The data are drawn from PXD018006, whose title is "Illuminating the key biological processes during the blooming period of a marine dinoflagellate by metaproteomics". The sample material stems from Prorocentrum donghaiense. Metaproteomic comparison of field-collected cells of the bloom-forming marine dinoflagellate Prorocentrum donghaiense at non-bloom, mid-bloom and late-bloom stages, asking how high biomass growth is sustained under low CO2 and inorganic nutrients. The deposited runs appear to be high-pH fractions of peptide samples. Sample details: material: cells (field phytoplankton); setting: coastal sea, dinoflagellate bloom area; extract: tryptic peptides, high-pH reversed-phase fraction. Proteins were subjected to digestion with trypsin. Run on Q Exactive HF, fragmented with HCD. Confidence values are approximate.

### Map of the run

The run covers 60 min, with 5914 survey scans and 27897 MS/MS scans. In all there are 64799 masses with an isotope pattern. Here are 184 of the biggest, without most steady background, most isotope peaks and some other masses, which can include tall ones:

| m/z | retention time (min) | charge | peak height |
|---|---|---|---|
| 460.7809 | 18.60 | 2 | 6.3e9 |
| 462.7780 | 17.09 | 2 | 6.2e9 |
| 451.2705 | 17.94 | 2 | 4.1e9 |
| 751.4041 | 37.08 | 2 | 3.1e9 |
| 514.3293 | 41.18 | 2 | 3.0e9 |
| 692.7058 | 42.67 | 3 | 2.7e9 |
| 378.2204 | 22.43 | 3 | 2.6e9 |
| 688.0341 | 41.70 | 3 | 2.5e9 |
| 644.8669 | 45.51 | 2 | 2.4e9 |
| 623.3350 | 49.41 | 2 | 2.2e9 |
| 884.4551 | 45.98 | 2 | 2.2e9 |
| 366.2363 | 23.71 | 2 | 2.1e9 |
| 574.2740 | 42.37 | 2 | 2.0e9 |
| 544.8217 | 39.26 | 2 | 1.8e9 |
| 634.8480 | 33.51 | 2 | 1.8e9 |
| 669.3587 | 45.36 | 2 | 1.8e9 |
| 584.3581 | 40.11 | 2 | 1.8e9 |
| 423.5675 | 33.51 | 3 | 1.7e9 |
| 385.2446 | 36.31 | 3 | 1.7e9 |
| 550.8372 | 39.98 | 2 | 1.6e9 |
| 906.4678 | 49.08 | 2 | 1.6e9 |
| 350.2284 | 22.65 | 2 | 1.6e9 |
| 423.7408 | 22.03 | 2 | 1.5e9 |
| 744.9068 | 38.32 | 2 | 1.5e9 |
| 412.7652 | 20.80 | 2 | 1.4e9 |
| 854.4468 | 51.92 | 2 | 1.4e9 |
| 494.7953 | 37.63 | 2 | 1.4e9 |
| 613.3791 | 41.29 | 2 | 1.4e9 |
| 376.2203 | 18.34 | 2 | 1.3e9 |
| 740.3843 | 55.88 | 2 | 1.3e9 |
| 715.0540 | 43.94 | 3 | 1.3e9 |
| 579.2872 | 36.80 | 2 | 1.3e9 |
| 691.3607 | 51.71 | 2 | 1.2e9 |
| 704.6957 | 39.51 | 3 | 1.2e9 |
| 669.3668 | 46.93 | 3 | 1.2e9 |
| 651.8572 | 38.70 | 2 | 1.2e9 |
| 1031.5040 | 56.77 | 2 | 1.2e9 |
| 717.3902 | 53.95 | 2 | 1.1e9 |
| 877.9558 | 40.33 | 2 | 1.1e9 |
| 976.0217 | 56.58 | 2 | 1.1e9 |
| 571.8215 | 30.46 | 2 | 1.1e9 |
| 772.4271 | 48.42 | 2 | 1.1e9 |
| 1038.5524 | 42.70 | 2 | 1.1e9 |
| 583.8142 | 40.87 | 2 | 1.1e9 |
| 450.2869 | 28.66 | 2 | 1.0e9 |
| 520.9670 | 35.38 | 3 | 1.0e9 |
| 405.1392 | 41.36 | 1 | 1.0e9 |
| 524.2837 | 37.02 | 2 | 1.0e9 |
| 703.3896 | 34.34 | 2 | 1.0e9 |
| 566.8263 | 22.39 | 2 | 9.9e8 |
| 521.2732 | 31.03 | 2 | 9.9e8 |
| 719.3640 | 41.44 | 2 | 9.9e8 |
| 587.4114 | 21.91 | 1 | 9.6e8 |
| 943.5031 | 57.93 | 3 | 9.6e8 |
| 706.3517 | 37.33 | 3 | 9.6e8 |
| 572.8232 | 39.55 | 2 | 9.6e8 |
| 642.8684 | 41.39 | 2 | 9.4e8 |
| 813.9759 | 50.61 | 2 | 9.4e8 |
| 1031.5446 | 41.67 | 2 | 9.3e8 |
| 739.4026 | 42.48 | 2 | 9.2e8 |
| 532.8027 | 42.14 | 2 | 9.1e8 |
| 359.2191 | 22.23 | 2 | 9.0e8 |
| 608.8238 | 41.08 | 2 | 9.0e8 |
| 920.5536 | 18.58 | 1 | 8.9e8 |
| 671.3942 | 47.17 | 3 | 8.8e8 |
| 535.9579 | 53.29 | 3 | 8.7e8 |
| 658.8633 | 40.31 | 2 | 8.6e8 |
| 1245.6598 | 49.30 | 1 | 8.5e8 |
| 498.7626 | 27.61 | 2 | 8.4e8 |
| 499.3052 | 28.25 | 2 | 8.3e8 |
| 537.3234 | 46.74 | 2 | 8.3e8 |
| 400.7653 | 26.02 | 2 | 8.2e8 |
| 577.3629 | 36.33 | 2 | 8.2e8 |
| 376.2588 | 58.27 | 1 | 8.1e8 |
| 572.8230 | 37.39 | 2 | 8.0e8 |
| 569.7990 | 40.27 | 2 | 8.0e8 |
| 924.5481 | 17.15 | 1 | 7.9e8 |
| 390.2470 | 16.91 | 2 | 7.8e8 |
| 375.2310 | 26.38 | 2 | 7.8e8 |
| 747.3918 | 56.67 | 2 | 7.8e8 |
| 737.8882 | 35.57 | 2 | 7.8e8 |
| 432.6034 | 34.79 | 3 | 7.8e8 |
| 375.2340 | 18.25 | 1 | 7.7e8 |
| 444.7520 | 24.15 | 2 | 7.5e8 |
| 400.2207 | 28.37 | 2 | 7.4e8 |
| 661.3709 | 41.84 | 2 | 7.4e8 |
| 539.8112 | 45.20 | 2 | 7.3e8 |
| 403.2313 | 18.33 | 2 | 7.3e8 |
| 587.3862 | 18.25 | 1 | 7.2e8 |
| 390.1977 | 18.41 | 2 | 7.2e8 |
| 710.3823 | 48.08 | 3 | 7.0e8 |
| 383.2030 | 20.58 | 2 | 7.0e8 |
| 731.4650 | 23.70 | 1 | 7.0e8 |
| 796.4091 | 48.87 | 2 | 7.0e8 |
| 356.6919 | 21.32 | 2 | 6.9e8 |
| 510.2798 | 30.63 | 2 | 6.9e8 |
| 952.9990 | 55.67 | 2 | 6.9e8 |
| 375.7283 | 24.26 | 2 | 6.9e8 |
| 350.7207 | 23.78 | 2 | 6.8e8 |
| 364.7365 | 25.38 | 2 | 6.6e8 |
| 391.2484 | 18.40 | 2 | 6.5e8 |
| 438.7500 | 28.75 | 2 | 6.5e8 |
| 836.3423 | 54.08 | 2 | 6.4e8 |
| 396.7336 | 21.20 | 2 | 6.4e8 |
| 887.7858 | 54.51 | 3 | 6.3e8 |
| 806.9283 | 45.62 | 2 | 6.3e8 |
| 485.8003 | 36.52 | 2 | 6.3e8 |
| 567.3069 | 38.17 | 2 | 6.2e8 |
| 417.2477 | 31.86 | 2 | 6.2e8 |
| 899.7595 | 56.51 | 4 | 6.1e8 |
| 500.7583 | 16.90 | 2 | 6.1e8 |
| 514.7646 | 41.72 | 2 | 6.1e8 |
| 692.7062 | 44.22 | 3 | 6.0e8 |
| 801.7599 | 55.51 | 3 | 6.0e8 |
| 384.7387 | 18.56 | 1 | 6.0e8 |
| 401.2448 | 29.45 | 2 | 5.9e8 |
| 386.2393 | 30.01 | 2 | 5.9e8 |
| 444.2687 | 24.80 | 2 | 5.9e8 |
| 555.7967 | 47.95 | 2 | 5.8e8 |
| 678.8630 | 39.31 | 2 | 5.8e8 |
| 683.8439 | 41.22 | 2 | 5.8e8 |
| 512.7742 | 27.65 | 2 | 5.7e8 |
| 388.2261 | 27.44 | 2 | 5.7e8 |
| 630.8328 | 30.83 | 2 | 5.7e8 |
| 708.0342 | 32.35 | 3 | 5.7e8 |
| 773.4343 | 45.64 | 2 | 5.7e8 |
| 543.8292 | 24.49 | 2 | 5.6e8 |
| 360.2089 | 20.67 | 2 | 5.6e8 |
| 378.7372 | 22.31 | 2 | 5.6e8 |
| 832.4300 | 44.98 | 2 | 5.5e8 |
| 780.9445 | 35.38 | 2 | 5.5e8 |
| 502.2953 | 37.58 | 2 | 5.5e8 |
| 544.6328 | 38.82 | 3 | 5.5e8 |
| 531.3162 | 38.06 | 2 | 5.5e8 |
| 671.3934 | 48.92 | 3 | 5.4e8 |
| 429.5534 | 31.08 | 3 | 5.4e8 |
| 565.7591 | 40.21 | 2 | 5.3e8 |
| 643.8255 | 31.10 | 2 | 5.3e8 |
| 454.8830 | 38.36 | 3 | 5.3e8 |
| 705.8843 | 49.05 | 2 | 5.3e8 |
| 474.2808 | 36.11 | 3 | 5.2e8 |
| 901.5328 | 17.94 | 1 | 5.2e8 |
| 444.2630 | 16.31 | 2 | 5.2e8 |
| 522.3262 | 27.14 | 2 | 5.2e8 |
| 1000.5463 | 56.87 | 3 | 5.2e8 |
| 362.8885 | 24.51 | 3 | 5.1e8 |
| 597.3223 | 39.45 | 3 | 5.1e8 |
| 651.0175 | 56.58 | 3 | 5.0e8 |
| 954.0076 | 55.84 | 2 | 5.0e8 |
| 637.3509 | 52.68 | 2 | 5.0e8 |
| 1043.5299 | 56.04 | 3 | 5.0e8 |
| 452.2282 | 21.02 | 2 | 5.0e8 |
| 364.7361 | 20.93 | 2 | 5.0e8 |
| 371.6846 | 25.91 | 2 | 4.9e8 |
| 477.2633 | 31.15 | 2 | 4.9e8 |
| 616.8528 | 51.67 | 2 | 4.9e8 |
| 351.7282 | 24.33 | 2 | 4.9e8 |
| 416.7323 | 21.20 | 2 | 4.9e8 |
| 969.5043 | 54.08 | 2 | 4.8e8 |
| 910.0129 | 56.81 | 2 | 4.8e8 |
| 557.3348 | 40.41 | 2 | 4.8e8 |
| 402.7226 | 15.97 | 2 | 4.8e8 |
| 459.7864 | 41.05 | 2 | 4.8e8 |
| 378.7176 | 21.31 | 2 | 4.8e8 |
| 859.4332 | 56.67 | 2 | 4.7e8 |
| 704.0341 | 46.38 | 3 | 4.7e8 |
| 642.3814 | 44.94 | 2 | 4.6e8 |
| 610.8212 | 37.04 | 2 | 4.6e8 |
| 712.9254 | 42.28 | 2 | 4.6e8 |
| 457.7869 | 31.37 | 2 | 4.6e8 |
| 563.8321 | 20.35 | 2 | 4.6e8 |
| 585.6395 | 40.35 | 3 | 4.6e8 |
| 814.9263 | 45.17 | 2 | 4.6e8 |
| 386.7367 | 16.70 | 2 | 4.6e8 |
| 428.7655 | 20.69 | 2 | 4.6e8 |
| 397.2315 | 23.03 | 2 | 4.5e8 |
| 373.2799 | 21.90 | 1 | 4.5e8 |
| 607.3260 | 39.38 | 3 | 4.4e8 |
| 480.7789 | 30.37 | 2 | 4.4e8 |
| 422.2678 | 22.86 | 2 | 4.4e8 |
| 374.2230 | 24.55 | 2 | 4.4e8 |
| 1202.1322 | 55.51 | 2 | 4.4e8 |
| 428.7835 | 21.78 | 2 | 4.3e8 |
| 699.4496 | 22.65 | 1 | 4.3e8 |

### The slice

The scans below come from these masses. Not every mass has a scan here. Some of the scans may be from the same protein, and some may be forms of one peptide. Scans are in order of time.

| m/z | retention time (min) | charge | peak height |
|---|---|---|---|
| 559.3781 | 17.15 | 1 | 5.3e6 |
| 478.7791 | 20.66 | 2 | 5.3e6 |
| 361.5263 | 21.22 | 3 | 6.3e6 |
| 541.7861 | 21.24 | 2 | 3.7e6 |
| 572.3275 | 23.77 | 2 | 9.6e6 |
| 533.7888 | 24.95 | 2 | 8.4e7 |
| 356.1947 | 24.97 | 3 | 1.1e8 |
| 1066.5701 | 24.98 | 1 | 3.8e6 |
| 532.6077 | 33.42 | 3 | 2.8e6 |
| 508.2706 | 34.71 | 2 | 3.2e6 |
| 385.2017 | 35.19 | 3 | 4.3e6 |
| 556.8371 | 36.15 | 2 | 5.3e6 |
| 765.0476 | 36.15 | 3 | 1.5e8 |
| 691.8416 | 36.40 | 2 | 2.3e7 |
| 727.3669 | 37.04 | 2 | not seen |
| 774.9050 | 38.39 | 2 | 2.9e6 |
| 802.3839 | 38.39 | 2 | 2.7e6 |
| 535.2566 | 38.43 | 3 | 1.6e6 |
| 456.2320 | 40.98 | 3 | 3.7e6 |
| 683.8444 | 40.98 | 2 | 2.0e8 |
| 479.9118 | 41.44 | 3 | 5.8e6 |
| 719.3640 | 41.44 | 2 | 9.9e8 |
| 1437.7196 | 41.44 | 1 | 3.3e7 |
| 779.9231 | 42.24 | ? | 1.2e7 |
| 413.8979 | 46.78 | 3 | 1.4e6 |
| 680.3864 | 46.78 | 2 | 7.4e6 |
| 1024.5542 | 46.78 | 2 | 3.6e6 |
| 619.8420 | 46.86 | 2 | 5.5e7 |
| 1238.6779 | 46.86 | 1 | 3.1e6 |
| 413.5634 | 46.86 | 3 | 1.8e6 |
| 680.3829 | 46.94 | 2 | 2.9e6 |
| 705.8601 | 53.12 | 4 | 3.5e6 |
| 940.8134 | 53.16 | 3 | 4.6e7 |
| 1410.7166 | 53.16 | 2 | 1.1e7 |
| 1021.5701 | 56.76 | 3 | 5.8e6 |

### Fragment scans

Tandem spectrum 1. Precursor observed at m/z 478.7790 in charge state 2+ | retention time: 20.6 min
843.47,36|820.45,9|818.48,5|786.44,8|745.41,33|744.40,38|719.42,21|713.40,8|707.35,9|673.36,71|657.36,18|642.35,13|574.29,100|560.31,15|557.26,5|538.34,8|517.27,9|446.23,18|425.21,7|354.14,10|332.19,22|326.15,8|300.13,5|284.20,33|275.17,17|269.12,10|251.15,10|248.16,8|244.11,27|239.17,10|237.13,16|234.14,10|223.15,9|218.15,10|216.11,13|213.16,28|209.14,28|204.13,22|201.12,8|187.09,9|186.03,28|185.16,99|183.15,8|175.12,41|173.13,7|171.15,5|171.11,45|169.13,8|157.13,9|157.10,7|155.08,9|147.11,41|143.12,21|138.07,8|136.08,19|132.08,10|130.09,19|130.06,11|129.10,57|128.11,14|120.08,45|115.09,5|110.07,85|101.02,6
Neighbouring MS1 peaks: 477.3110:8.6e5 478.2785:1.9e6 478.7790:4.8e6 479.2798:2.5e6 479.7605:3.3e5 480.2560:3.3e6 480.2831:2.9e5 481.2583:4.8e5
Ions assigned: y1 147.11 | y2 204.13 | y3 275.17 | y4 332.19 | y5 446.23 | y6 517.27 | y7 574.29 | y8 673.36 | y10 843.47 | b2 171.11 | b3 284.20 | y1-18 129.10 | y1-17 130.09 | y7-17 557.26 | a2 143.12 | int(GANG) 300.13
Ranking: {"IGIVGANGAGK": "secure, 99%"}

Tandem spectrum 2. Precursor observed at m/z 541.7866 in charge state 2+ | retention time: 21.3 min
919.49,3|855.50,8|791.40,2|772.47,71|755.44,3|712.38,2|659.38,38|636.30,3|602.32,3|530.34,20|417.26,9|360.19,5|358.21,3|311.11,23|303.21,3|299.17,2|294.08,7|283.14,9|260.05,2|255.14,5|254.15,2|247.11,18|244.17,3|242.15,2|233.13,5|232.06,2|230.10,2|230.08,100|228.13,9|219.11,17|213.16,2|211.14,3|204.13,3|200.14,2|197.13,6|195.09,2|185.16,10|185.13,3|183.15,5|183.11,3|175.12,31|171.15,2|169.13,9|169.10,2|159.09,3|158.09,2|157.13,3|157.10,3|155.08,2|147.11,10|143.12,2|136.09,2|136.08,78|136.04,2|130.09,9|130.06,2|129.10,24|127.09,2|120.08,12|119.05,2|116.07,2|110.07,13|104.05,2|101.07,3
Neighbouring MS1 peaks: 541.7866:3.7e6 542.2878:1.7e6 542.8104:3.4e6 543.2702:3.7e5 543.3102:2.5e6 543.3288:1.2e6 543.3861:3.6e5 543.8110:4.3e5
Ions assigned: y1 175.12 | y2 303.21 | y3 417.26 | y4 530.34 | y5 659.38 | y6 772.47 | y7 919.49 | b2 311.11 | y1-17 158.09 | y6-17 755.44 | y7-64 855.50 | b2-64 247.11 | b3-64 360.19 | int(LN-28) 200.14 | int(LN) 228.13 | imm(M) 104.05 | imm(Y) 136.08
Ranking: {"YM(+15.99)IELNKR": "secure, 99%"}

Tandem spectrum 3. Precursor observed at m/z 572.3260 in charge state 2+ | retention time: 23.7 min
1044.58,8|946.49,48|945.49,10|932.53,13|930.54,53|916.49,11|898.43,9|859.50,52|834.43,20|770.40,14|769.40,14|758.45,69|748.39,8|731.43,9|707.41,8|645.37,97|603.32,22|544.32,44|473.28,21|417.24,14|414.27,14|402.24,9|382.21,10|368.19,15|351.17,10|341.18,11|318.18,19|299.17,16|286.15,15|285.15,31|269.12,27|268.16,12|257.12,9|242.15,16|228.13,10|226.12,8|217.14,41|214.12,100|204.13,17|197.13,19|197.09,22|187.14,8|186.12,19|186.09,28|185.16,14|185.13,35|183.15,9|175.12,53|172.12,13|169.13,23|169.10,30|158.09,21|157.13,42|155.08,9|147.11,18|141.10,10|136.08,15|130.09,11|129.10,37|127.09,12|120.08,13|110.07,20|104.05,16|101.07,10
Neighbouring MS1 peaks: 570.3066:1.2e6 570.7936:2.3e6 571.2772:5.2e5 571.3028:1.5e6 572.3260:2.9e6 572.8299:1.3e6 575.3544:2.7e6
Ions assigned: y1 175.12 | y3 402.24 | y4 473.28 | y5 544.32 | y6 645.37 | y7 758.45 | y8 859.50 | y9 930.54 | y10 1044.58 | b2 214.12 | b3 285.15 | y1-17 158.09 | y2-17 286.15 | b2-17 197.09 | b4-18 368.19 | a2 186.12 | int(NA) 186.09 | int(VQ) 228.13 | int(AAV) 242.15 | int(AVQ) 299.17 | imm(Q) 101.07
Ranking: {"VNATLTAAVQR": "secure, 99%"}

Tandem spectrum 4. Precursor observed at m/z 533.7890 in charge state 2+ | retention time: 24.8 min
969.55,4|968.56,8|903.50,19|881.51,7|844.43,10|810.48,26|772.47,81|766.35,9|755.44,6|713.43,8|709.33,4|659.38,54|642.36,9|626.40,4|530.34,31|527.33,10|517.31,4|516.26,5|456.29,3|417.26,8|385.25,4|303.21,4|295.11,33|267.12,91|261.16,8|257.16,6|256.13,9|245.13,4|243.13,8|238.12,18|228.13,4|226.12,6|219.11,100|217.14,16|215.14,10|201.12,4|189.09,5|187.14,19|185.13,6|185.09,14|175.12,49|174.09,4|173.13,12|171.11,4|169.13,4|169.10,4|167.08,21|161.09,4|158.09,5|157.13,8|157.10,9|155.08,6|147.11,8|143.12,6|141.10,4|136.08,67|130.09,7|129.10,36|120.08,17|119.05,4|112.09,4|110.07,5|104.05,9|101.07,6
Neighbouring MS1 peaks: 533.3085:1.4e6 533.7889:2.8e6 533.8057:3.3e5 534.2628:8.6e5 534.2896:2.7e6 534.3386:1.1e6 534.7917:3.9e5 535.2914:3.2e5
Against scan 2, the neutral mass is about 16.00 Da lighter. The peaks in common include that scan's y1, y2, y3, y4, y5 and y6. Shifted by that mass: scan 2's b2 to 295.11, y7 to 903.50.
Ions assigned: y1 175.12 | y2 303.21 | y3 417.26 | y4 530.34 | y5 659.38 | y6 772.47 | y7 903.50 | b2 295.11 | y1-17 158.09 | y4-17(2+) 257.16 | y5-17 642.36 | y6-17 755.44 | a2 267.12 | int(IE-28) 215.14 | int(MI-28) 217.14 | int(LN) 228.13 | int(IE) 243.13 | int(MI) 245.13 | imm(M) 104.05 | imm(R-17) 112.09 | imm(Y) 136.08
Ranking: {"YMIELNKR": "secure, 99%"}

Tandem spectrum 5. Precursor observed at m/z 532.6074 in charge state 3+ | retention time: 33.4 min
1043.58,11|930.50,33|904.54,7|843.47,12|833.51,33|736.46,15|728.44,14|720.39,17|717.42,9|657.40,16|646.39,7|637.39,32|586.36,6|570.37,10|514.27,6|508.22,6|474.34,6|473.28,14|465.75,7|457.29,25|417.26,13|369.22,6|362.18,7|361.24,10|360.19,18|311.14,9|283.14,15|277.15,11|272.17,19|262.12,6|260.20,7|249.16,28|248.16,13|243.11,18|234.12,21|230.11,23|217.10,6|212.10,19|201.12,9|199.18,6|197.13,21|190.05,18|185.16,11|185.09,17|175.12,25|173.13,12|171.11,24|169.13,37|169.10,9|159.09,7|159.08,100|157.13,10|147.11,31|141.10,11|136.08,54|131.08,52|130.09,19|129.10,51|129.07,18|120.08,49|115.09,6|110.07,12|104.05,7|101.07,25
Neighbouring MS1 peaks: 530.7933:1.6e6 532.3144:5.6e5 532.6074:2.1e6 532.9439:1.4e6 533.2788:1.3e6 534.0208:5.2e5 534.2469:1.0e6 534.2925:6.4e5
Ions assigned: y1 175.12 | y2 272.17 | y5 570.37 | y6 657.40 | y7 728.44 | y8 843.47 | y9 930.50 | y9(2+) 465.75 | y10 1043.58 | b2 129.07 | b3 243.11 | a2 101.07 | imm(F) 120.08 | imm(Y) 136.08
Ranking: {"GANFYLSDASVGK(+14.02)PR": "outside chance, 35%", "something else": "favoured, 65%"}

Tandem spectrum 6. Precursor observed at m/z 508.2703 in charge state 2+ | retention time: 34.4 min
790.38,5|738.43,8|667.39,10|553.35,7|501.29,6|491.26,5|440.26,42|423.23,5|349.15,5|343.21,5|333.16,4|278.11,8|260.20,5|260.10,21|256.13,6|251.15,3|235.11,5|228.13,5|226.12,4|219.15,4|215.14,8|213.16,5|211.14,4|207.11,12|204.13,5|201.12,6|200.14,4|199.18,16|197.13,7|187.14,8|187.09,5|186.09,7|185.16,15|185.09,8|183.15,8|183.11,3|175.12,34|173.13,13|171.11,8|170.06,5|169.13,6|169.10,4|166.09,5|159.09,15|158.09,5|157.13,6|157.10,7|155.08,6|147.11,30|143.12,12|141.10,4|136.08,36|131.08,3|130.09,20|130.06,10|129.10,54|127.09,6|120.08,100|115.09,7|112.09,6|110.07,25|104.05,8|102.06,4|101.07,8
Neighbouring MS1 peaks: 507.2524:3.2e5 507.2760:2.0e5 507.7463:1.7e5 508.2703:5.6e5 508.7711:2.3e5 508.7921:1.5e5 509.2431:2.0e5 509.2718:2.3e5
Ions assigned: y1 175.12 | y3 343.21 | y4 440.26 | y5 553.35 | y6 667.39 | y7 738.43 | b2 278.11 | b3 349.15 | y1-17 158.09 | y4-17 423.23 | b2-18 260.10 | int(FAN) 333.16 | imm(R-17) 112.09 | imm(F) 120.08
Ranking: {"(+43.01)-SFANLPPAR": "probable, 90%"}

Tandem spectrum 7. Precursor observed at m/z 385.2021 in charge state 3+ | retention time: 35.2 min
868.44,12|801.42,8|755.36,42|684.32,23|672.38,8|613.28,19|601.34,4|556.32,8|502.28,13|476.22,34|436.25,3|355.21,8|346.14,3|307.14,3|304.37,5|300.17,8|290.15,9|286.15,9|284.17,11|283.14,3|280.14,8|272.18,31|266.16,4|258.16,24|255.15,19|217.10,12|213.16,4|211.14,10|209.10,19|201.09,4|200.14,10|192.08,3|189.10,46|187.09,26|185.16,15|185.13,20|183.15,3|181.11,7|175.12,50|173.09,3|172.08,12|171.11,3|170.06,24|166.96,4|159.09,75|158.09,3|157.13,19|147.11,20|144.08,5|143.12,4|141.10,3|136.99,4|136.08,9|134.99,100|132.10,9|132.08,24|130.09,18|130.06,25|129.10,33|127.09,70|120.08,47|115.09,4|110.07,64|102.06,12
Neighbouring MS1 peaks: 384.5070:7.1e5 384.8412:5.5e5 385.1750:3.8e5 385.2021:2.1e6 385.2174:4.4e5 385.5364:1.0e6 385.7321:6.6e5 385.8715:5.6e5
Ions assigned: y1 175.12 | y2 290.15 | y3 476.22 | y4 613.28 | y4(2+) 307.14 | y5 684.32 | y6 755.36 | y7 868.44 | b2 286.15 | y1-17 158.09 | a2 258.16 | int(AAH) 280.14 | imm(H) 110.07 | imm(W) 159.09
Ranking: {"VWLAAHWDR": "secure, 98%"}

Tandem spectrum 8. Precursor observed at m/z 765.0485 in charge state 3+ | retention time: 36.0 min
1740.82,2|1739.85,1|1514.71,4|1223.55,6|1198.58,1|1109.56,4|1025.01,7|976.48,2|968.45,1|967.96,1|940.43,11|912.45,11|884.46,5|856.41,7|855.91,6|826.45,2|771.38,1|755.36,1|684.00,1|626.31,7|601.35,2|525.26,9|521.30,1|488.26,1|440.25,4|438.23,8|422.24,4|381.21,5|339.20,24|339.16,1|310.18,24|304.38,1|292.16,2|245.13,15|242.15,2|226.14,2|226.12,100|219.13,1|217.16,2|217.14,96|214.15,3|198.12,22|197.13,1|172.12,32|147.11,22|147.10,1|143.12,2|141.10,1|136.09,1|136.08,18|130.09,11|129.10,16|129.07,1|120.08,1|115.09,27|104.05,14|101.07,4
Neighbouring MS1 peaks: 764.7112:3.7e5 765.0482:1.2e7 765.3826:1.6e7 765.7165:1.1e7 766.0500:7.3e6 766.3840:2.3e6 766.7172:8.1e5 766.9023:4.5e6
Ions assigned: y1 147.11 | y2 310.18 | y3 381.21 | y4 438.23 | y5 525.26 | y6 626.31 | y9 940.43 | y12 1223.55 | b2 245.13 | y1-18 129.10 | y1-17 130.09 | y2-18 292.16 | a2 217.14 | int(GA-28) 101.07 | int(GA) 129.07 | imm(M) 104.05 | imm(Y) 136.08
Ranking: {"MIP(+15.99)ELTVIRPADANETSGAYK picked at isotope +1": "favoured, 70%", "M(+15.99)IPELTVIRPADANETSGAYK picked at isotope +1": "outside chance, 15%", "something else": "outside chance, 15%"}
Same sequence; the site is what is uncertain.

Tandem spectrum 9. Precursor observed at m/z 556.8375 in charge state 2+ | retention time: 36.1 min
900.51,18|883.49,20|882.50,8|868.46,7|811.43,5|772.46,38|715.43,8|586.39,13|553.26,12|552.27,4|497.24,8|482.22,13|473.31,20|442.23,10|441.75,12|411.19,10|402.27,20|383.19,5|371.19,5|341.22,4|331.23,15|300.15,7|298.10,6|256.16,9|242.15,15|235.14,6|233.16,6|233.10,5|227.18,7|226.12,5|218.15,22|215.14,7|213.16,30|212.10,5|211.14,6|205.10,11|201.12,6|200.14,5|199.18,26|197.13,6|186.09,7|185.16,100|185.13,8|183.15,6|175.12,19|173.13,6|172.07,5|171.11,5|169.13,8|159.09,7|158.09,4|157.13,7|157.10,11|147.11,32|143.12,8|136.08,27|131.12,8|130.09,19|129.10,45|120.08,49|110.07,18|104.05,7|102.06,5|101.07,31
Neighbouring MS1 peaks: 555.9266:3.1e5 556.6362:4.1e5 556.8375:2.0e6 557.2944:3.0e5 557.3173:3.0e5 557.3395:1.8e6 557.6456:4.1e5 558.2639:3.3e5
Ions assigned: y1 147.11 | y2 218.15 | y3 331.23 | y4 402.27 | y5 473.31 | y6 586.39 | y7 715.43 | y8 772.46 | y9 900.51 | b2 213.16 | b3 341.22 | y1-18 129.10 | y1-17 130.09 | y2-18 200.14 | y2-17 201.12 | y9-18 882.50 | y9-17 883.49 | y9-18(2+) 441.75 | a2 185.16 | int(LA-28) 157.13 | int(QG-28) 158.09 | int(LA) 185.13 | int(QG) 186.09 | int(LQ) 242.15 | int(LAA) 256.16 | int(GEL) 300.15 | int(GELA) 371.19 | imm(Q) 101.07 | imm(E) 102.06
Ranking: {"VLQGELAALAK": "secure, 99%"}

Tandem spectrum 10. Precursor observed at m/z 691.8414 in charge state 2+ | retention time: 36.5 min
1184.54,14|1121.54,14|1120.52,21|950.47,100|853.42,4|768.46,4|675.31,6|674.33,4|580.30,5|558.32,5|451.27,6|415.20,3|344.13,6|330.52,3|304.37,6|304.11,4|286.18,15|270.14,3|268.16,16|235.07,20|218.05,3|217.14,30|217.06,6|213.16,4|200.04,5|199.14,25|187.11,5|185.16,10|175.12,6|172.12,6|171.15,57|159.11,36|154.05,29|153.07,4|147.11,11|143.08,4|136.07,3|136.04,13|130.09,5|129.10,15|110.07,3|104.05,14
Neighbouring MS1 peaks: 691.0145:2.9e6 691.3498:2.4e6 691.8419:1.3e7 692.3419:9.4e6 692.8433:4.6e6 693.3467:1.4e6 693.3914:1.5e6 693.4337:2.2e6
Ions assigned: y1 175.12 | y3 451.27 | y4 580.30 | y6 853.42 | y7 950.47 | y9 1184.54 | b2 199.14 | b3 286.18 | b3-18 268.16 | b4-18 415.20 | a2 171.15 | int(VS-28) 159.11 | int(VS) 187.11 | int(SM(+15.99)-18) 217.06 | int(SM(+15.99)) 235.07 | imm(M) 104.05 | imm(Y) 136.07
Ranking: {"VVSM(+15.99)PSWELYR": "secure, 99%"}

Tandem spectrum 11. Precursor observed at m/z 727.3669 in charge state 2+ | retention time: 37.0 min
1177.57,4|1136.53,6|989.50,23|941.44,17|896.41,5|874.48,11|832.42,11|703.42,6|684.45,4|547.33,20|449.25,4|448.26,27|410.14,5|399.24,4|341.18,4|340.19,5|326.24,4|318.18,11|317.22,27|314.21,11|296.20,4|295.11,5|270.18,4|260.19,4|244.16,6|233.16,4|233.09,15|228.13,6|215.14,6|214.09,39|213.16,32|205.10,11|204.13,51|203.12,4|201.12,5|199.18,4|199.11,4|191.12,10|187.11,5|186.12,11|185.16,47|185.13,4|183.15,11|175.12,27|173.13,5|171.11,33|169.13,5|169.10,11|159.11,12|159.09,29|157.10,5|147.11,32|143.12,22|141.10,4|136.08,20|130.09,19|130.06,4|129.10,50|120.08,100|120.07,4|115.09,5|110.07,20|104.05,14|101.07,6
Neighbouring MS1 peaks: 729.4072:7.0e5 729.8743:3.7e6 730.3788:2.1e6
Ions assigned: y1 147.11 | y2 204.13 | y3 317.22 | y4 448.26 | y5 547.33 | y7 703.42 | y9 874.48 | y10 989.50 | y11 1136.53 | b2 171.11 | b3 318.18 | y1-18 129.10 | y1-17 130.09 | y2-18 186.12 | y2-17 187.11 | a2 143.12 | int(GV) 157.10 | int(FM(+15.99)) 295.11 | int(FM(+15.99)D) 410.14 | imm(M) 104.05 | imm(F) 120.08
Ranking: {"VAFM(+15.99)DGNGVVMLGK": "probable, 90%"}

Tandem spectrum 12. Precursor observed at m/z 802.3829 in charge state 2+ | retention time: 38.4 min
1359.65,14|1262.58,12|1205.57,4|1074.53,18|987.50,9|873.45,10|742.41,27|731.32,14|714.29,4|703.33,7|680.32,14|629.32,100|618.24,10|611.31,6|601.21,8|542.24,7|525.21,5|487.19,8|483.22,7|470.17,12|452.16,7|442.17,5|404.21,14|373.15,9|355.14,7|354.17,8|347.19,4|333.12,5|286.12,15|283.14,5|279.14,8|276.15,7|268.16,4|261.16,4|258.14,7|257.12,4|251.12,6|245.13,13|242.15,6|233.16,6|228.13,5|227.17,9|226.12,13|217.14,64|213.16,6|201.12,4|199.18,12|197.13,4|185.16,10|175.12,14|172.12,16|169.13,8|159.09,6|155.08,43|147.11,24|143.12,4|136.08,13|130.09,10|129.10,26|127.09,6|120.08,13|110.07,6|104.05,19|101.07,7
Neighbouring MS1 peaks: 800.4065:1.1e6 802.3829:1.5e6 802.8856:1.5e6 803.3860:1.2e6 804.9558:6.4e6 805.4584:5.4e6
Ions assigned: y1 147.11 | y2 276.15 | y3 347.19 | y4 404.21 | y6 629.32 | y7 742.41 | y8 873.45 | y9 987.50 | y10 1074.53 | y11 1205.57 | y12 1262.58 | y13 1359.65 | y13(2+) 680.32 | b2 245.13 | b7 731.32 | y1-18 129.10 | y1-17 130.09 | y2-18 258.14 | y6-18 611.31 | b7-17 714.29 | a2 217.14 | a7 703.33 | int(PG-28) 127.09 | int(PG) 155.08 | int(PQ) 226.12 | int(QGA) 257.12 | int(IPG) 268.16 | int(PQG) 283.14 | int(PGM) 286.12 | int(MSN) 333.12 | int(PQGA) 354.17 | int(PGMS) 373.15 | int(PQGAE) 483.22 | int(PGMSN) 487.19 | int(PGMSNM) 618.24 | imm(Q) 101.07 | imm(M) 104.05
Ranking: {"MIPGMSNMLPQGAEK": "secure, 99%"}

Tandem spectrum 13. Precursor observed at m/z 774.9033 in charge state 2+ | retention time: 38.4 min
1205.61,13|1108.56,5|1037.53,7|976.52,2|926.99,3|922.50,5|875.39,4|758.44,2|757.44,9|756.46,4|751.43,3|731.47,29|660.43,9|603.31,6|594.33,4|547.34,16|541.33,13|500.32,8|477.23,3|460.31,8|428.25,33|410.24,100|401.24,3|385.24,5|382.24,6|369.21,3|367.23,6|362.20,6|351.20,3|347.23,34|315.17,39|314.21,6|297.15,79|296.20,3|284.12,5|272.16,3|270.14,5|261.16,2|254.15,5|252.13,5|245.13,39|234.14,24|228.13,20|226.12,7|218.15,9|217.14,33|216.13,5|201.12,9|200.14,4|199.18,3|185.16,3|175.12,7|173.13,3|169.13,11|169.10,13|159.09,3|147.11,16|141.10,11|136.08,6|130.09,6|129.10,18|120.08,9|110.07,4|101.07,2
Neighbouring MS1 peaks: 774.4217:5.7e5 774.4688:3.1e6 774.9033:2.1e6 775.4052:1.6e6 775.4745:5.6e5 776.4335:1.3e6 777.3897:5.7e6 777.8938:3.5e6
Ions assigned: y1 147.11 | y2 218.15 | y7 751.43 | y9 922.50 | y10 1037.53 | y11 1108.56 | y12 1205.61 | y12(2+) 603.31 | b2 245.13 | y1-18 129.10 | y1-17 130.09 | y2-18 200.14 | y2-17 201.12 | y3-17 314.21 | y4-17 385.24 | a2 217.14 | int(PAD) 284.12 | imm(F) 120.08
Ranking: {"IMVPADGNFTTAIAK": "secure, 99%"}

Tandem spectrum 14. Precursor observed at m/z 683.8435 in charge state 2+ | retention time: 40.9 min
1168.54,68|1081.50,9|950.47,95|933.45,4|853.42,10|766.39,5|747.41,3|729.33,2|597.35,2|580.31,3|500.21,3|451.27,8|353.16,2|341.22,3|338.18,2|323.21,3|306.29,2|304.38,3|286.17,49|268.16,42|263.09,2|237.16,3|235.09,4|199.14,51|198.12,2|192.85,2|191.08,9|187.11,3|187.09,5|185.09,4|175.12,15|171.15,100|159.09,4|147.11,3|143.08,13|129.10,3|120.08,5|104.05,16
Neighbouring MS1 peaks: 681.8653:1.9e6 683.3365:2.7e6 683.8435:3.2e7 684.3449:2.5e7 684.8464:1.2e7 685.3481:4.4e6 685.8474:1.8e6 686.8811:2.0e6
Against scan 10, this peptide measures about 16.00 Da lighter. Shared peaks include scan 10's b2, b3, y1, y3, y4, y6 and y7. Moved by the same mass: that scan's y9 to 1168.54.
Ions assigned: y1 175.12 | y2 338.18 | y3 451.27 | y4 580.31 | y5 766.39 | y6 853.42 | y7 950.47 | y9 1168.54 | b2 199.14 | b3 286.17 | b3-18 268.16 | a2 171.15 | int(PS) 185.09 | int(VS) 187.11 | int(PSWE) 500.21 | imm(M) 104.05 | imm(W) 159.09
Ranking: {"VVSMPSWELYR": "secure, 99%"}

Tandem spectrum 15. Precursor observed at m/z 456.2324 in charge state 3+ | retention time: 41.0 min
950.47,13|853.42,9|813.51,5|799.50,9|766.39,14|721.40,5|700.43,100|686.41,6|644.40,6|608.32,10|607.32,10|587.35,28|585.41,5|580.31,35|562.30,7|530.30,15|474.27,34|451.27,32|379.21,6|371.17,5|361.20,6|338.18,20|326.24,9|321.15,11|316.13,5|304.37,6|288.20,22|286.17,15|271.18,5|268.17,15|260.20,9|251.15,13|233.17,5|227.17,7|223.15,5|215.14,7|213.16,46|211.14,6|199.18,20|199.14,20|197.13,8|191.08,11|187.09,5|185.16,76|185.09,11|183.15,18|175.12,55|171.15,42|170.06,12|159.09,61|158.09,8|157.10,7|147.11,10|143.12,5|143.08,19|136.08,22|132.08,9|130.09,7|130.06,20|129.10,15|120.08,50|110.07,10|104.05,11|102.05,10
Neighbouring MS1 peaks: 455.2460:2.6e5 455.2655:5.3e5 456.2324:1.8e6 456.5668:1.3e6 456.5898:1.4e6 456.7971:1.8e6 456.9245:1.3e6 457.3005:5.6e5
The same neutral mass as scan 14, at another charge and at about the same time. Shared peaks include that scan's b3, y1, y2, y3, y4, y5, y6 and y7.
Ions assigned: y1 175.12 | y2 338.18 | y3 451.27 | y4 580.31 | y5 766.39 | y6 853.42 | y7 950.47 | b2 199.14 | b3 286.17 | y1-17 158.09 | y2-17 321.15 | y4-18 562.30 | b3-18 268.17 | a2 171.15 | int(PSW) 371.17 | imm(E) 102.05 | imm(M) 104.05 | imm(Y) 136.08 | imm(W) 159.09
Ranking: {"VVSMPSWELYR": "secure, 99%"}

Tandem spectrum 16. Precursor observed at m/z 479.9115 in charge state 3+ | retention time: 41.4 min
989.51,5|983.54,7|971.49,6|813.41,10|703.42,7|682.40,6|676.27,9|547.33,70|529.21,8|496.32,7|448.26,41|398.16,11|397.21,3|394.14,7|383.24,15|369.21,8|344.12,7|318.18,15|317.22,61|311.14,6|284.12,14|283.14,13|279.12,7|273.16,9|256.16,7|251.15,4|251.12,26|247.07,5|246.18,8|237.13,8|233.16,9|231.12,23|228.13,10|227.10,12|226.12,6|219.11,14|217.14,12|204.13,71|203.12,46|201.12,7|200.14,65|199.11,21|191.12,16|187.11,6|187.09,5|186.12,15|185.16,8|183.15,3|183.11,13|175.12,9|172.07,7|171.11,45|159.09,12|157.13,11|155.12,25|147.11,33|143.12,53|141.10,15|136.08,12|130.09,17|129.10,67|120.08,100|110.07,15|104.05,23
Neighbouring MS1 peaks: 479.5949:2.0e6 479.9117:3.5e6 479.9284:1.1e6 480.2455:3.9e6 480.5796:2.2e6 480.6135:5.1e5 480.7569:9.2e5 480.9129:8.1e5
Against scan 11, this peptide measures about 16.01 Da lighter. Recurring here: scan 11's b3, y1, y2, y3, y4, y5, y7 and y10.
Ions assigned: y1 147.11 | y2 204.13 | y3 317.22 | y4 448.26 | y5 547.33 | y7 703.42 | y10 989.51 | b2 171.11 | b3 318.18 | y1-18 129.10 | y1-17 130.09 | y2-18 186.12 | y2-17 187.11 | y10-18 971.49 | a2 143.12 | int(GN) 172.07 | int(AF-28) 191.12 | int(AF) 219.11 | int(VM) 231.12 | int(MD) 247.07 | int(FM-28) 251.12 | int(GVV) 256.16 | int(FM) 279.12 | int(DGNG) 344.12 | int(FMD) 394.14 | imm(M) 104.05 | imm(F) 120.08
Ranking: {"VAFMDGNGVVMLGK": "secure, 99%"}

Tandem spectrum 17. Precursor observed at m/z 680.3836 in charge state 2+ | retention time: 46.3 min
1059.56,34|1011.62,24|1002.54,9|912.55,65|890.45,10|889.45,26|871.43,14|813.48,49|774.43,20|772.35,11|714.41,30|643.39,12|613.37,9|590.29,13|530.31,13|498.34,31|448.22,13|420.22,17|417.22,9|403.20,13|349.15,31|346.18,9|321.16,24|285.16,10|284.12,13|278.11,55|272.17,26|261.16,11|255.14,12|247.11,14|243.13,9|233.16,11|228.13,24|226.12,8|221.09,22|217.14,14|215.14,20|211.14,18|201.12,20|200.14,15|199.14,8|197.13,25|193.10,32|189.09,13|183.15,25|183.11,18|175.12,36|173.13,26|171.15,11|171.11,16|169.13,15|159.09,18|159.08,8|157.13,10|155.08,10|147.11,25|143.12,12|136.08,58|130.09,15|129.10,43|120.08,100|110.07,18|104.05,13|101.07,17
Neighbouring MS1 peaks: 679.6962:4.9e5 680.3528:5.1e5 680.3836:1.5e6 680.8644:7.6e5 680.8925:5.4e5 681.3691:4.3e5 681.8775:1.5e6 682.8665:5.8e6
Ions assigned: y1 175.12 | y2 272.17 | y4 498.34 | y5 613.37 | y6 714.41 | y7 813.48 | y8 912.55 | y9 1011.62 | b2 221.09 | b3 278.11 | b4 349.15 | b5 448.22 | y2-17 255.14 | a2 193.10 | a4 321.16 | a5 420.22 | int(GAV) 228.13 | imm(Y) 136.08
Ranking: {"GYGAVVVTDLLPR": "secure, 99%"}

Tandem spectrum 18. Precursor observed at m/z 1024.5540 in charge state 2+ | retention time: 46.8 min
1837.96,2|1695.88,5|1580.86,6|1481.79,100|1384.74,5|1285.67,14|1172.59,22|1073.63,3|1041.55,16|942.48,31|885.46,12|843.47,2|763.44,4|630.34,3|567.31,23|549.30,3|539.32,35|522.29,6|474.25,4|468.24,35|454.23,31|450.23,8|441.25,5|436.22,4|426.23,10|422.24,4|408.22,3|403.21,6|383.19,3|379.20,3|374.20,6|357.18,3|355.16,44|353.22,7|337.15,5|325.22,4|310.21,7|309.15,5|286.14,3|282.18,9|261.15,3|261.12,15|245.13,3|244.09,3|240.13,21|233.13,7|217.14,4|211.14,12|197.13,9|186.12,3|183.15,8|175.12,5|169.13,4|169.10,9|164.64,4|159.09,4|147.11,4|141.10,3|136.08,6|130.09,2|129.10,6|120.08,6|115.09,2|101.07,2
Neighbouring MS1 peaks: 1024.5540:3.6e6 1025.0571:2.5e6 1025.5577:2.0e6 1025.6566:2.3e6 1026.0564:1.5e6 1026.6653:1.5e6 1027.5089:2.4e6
Ions assigned: nothing assigned
Ranking: none found

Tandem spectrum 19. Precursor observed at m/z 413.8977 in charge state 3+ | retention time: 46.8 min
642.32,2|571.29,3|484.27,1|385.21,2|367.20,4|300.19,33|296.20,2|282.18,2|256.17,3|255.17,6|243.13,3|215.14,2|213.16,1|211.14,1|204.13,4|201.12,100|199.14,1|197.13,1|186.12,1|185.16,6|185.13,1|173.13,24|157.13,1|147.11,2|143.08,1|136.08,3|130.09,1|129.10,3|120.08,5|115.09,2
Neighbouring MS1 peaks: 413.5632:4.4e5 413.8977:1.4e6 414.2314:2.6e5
Ions assigned: y1 147.11 | y2 204.13 | y3 367.20 | y5 571.29 | y6 642.32 | b2 143.08 | b3 256.17 | b4 385.21 | b5 484.27 | y1-18 129.10 | y1-17 130.09 | y2-18 186.12 | a2 115.09 | imm(F) 120.08 | imm(Y) 136.08
Ranking: {"AALEVLAGFYGK picked at isotope +1": "probable, 90%"}

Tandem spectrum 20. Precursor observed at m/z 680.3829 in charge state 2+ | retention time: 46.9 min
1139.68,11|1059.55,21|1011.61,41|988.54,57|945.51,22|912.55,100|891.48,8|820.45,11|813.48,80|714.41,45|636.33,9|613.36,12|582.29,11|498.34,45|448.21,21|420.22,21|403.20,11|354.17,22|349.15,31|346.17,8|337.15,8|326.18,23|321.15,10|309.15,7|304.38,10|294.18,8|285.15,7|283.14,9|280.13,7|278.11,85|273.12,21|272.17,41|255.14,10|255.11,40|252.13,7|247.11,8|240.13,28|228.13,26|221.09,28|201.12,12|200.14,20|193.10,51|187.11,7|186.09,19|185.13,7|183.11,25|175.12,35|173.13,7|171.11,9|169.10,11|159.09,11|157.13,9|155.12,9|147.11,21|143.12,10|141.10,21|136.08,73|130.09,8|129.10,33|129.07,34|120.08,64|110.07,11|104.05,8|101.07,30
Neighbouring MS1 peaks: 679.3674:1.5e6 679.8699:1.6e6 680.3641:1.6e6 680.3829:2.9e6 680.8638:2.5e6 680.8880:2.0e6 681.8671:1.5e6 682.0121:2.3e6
Same precursor as scan 17. Shared peaks include scan 17's y1, y2, y4, y5, y6, y7, y8 and y9.
Ions assigned: y1 175.12 | y2 272.17 | y4 498.34 | y5 613.36 | y6 714.41 | y7 813.48 | y8 912.55 | y9 1011.61 | y11 1139.68 | b2 221.09 | b3 278.11 | b4 349.15 | b5 448.21 | y2-17 255.14 | a2 193.10 | a4 321.15 | a5 420.22 | int(GA-28) 101.07 | int(GA) 129.07 | int(AV-28) 143.12 | int(AV) 171.11 | int(VT-28) 173.13 | int(VT-18) 183.11 | int(VT) 201.12 | int(GAV) 228.13 | imm(Y) 136.08
Ranking: {"GYGAVVVTDLLPR": "secure, 99%"}

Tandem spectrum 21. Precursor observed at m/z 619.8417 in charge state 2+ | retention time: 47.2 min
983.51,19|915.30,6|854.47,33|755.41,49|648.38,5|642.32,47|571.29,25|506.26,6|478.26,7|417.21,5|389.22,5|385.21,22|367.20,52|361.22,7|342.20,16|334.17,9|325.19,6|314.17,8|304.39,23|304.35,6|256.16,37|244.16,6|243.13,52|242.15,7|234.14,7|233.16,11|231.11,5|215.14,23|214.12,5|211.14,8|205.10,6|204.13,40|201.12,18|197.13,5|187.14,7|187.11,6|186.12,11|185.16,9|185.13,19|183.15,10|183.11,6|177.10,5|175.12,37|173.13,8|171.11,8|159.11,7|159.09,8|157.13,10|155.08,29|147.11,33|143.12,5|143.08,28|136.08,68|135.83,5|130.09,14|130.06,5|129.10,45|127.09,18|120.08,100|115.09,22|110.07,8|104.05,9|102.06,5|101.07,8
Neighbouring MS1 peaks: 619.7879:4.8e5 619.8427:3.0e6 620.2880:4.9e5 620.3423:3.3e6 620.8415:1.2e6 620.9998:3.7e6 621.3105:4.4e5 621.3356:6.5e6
Ions assigned: y1 147.11 | y2 204.13 | y3 367.20 | y5 571.29 | y6 642.32 | y7 755.41 | y8 854.47 | y9 983.51 | b2 143.08 | b3 256.16 | b4 385.21 | y1-18 129.10 | y1-17 130.09 | y2-18 186.12 | y2-17 187.11 | a2 115.09 | int(AL-28) 157.13 | int(GF-28) 177.10 | int(AL) 185.13 | int(GF) 205.10 | int(LE-28) 215.14 | int(LAG) 242.15 | int(LE) 243.13 | int(ALE) 314.17 | int(LEV) 342.20 | int(LAGF) 389.22 | imm(E) 102.06 | imm(F) 120.08 | imm(Y) 136.08
Ranking: {"AALEVLAGFYGK": "secure, 99%"}

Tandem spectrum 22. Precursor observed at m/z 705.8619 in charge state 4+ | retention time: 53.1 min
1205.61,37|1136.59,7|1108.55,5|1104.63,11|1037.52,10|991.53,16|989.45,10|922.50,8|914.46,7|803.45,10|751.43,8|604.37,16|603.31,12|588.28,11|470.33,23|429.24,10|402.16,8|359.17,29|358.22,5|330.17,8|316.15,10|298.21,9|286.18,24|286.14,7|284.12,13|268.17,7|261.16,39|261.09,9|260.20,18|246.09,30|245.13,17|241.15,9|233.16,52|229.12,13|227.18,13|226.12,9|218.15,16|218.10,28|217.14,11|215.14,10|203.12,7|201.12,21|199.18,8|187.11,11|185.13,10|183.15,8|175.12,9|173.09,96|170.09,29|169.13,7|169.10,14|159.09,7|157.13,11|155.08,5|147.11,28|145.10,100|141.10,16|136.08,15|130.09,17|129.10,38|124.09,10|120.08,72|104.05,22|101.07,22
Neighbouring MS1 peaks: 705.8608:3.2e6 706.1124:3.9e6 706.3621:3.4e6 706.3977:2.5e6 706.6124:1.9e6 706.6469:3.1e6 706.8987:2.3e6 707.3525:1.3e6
Relative to scan 13, this peptide measures about 1271.63 Da heavier. Shared peaks include scan 13's y1, y2, y7, y9, y10, y11, y12 and y12(2+).
Ions assigned: y1 147.11 | y2 218.15 | y6 604.37 | y7 751.43 | y9 922.50 | y10 1037.52 | y11 1108.55 | y12 1205.61 | y12(2+) 603.31 | b2 246.09 | b3 359.17 | b6 588.28 | y1-18 129.10 | y1-17 130.09 | y2-17 201.12 | a2 218.10 | int(VPA) 268.17 | int(PAD) 284.12 | int(ADV) 286.14 | int(TAI) 286.18 | int(ALI) 298.21 | int(LIM) 358.22 | int(SQAD) 402.16 | imm(Q) 101.07 | imm(M) 104.05 | imm(F) 120.08
Ranking: {"NMITGASQADVALIMVPADGNFTTAIAK": "probable, 90%"}

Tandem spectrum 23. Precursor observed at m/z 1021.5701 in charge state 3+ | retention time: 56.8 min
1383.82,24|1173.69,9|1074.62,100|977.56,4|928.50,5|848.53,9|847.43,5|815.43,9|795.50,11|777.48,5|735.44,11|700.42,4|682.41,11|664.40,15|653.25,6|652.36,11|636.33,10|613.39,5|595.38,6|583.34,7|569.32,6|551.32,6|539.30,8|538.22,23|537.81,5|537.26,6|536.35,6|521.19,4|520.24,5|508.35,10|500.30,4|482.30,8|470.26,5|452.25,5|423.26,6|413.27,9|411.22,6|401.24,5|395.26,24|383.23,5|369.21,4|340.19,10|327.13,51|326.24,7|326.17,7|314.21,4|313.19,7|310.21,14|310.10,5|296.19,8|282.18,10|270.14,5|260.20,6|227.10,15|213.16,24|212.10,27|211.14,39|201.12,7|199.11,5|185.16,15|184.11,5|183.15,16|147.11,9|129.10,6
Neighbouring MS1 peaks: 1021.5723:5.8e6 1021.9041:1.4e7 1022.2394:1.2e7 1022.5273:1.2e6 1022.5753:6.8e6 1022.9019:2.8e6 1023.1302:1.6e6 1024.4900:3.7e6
Ions assigned: y1 147.11 | y2 260.20 | y3 423.26 | y4 536.35 | y5 664.40 | y6 735.44 | y7 848.53 | y8 977.56 | y9 1074.62 | y9(2+) 537.81 | y10 1173.69 | y12 1383.82 | b2 213.16 | b3 326.24 | b4 413.27 | b6 613.39 | b7 700.42 | y1-18 129.10 | b4-18 395.26 | b5-18 508.35 | b6-18 595.38 | b7-18 682.41 | b8-18 795.50 | a2 185.16 | int(PL-28) 183.15 | int(PN-28) 184.11 | int(PE-28) 199.11 | int(LS) 201.12 | int(PL) 211.14 | int(PN) 212.10 | int(PE) 227.10 | int(LLS-18) 296.19 | int(PLV) 310.21 | int(IAQ) 313.19 | int(LLS) 314.21 | int(DPL) 326.17 | int(DPN) 327.13 | int(PEI) 340.19 | int(LSIS) 401.24 | int(PEIA) 411.22 | int(PNDPL) 537.26 | int(PNPND) 538.22 | int(PNDPLV) 636.33 | int(PEIAQL) 652.36
Ranking: {"VLLSISSLLTDPNPNDPLVPEIAQLYLK": "secure, 99%"}

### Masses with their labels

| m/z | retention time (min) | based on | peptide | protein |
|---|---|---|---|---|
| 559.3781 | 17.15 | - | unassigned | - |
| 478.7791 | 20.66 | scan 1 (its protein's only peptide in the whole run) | IGIVGANGAGK | ABC transporter domain-containing protein (A0ABN9RCJ6) (rests on one peptide) |
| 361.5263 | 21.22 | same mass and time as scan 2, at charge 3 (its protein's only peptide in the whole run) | YM(+15.99)IELNKR | fructose-bisphosphatase (A0ABN9UGV3) (rests on one peptide) |
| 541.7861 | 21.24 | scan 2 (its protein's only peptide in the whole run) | YM(+15.99)IELNKR | fructose-bisphosphatase (A0ABN9UGV3) (rests on one peptide) |
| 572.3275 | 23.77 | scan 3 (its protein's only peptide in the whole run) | VNATLTAAVQR | Cilia- and flagella-associated protein 157 (A0ABN9PEF8) (rests on one peptide) |
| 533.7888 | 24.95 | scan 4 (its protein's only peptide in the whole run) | YMIELNKR | fructose-bisphosphatase (A0ABN9UGV3) (rests on one peptide) |
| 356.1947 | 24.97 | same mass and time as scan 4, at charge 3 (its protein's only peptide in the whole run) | YMIELNKR | fructose-bisphosphatase (A0ABN9UGV3) (rests on one peptide) |
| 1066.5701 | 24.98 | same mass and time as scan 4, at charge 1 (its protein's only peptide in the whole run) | YMIELNKR | fructose-bisphosphatase (A0ABN9UGV3) (rests on one peptide) |
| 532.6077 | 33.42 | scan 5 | GANFYLSDASVGK(+14.02)PR (only a guess) | Ubiquitin-like 1-activating enzyme E1A (A0ABN9TCW5), if the peptide is right |
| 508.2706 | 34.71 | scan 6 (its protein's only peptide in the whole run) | (+43.01)-SFANLPPAR | Photosystem II Psb31 protein domain-containing protein (A0ABN9UXF4) (rests on one peptide) |
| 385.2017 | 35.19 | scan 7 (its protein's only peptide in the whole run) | VWLAAHWDR | Rad21/Rec8-like protein N-terminal domain-containing protein (A0ABN9XSU0) (rests on one peptide) |
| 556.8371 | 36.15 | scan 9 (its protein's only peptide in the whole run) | VLQGELAALAK | Uncharacterized protein (A0ABN9UJZ4) (rests on one peptide) |
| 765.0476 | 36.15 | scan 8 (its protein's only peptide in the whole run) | MIP(+15.99)ELTVIRPADANETSGAYK picked at isotope +1 (site uncertain) | transketolase (A0ABN9RHA0) (rests on one peptide) |
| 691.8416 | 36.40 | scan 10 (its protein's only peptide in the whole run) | VVSM(+15.99)PSWELYR | transketolase (A0ABN9RHA0) (rests on one peptide) |
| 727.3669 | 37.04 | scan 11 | VAFM(+15.99)DGNGVVMLGK | Tr-type G domain-containing protein (A0ABN9TWG1) |
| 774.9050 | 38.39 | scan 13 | IMVPADGNFTTAIAK | Tr-type G domain-containing protein (A0ABN9TWG1) |
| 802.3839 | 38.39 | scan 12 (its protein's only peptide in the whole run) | MIPGMSNMLPQGAEK | Signal recognition particle 54 kDa protein (A0ABN9TFN8) (rests on one peptide) |
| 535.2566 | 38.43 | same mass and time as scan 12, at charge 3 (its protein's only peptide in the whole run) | MIPGMSNMLPQGAEK | Signal recognition particle 54 kDa protein (A0ABN9TFN8) (rests on one peptide) |
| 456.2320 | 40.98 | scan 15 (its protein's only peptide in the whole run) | VVSMPSWELYR | transketolase (A0ABN9RHA0) (rests on one peptide) |
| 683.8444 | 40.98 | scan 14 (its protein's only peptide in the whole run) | VVSMPSWELYR | transketolase (A0ABN9RHA0) (rests on one peptide) |
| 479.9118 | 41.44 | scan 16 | VAFMDGNGVVMLGK | Tr-type G domain-containing protein (A0ABN9TWG1) |
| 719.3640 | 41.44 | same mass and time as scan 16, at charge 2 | VAFMDGNGVVMLGK | Tr-type G domain-containing protein (A0ABN9TWG1) |
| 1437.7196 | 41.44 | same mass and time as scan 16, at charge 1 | VAFMDGNGVVMLGK | Tr-type G domain-containing protein (A0ABN9TWG1) |
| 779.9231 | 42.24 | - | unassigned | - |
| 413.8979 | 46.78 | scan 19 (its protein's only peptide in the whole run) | AALEVLAGFYGK picked at isotope +1 | Uncharacterized protein (A0ABN9WAM1) (rests on one peptide) |
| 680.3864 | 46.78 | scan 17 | GYGAVVVTDLLPR | Ubiquitin-like 1-activating enzyme E1A (A0ABN9TCW5) |
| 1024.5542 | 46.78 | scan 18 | unassigned | - |
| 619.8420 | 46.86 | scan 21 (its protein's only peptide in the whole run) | AALEVLAGFYGK | Uncharacterized protein (A0ABN9WAM1) (rests on one peptide) |
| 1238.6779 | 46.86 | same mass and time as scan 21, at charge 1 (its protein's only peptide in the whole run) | AALEVLAGFYGK | Uncharacterized protein (A0ABN9WAM1) (rests on one peptide) |
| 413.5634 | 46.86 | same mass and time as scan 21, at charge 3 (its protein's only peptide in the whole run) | AALEVLAGFYGK | Uncharacterized protein (A0ABN9WAM1) (rests on one peptide) |
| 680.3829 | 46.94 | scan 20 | GYGAVVVTDLLPR | Ubiquitin-like 1-activating enzyme E1A (A0ABN9TCW5) |
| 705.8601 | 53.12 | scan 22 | NMITGASQADVALIMVPADGNFTTAIAK | Tr-type G domain-containing protein (A0ABN9TWG1) |
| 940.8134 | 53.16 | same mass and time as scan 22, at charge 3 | NMITGASQADVALIMVPADGNFTTAIAK | Tr-type G domain-containing protein (A0ABN9TWG1) |
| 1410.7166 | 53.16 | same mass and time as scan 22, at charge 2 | NMITGASQADVALIMVPADGNFTTAIAK | Tr-type G domain-containing protein (A0ABN9TWG1) |
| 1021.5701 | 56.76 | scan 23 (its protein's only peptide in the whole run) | VLLSISSLLTDPNPNDPLVPEIAQLYLK | UBC core domain-containing protein (A0ABN9QX80) (rests on one peptide) |

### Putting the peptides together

- Scans 8, 10, 14 and 15: 2 peptides of transketolase (PCOR1329_LOCUS19840, A0ABN9RHA0, Prorocentrum cordatum). These scans cover residues 456-476 and 549-559 of its 1507 residues.
- Scans 11, 13, 16 and 22: 3 peptides of Tr-type G domain-containing protein (PCOR1329_LOCUS42664, A0ABN9TWG1, Prorocentrum cordatum). These scans cover residues 588-615 and 929-942 of its 2461 residues.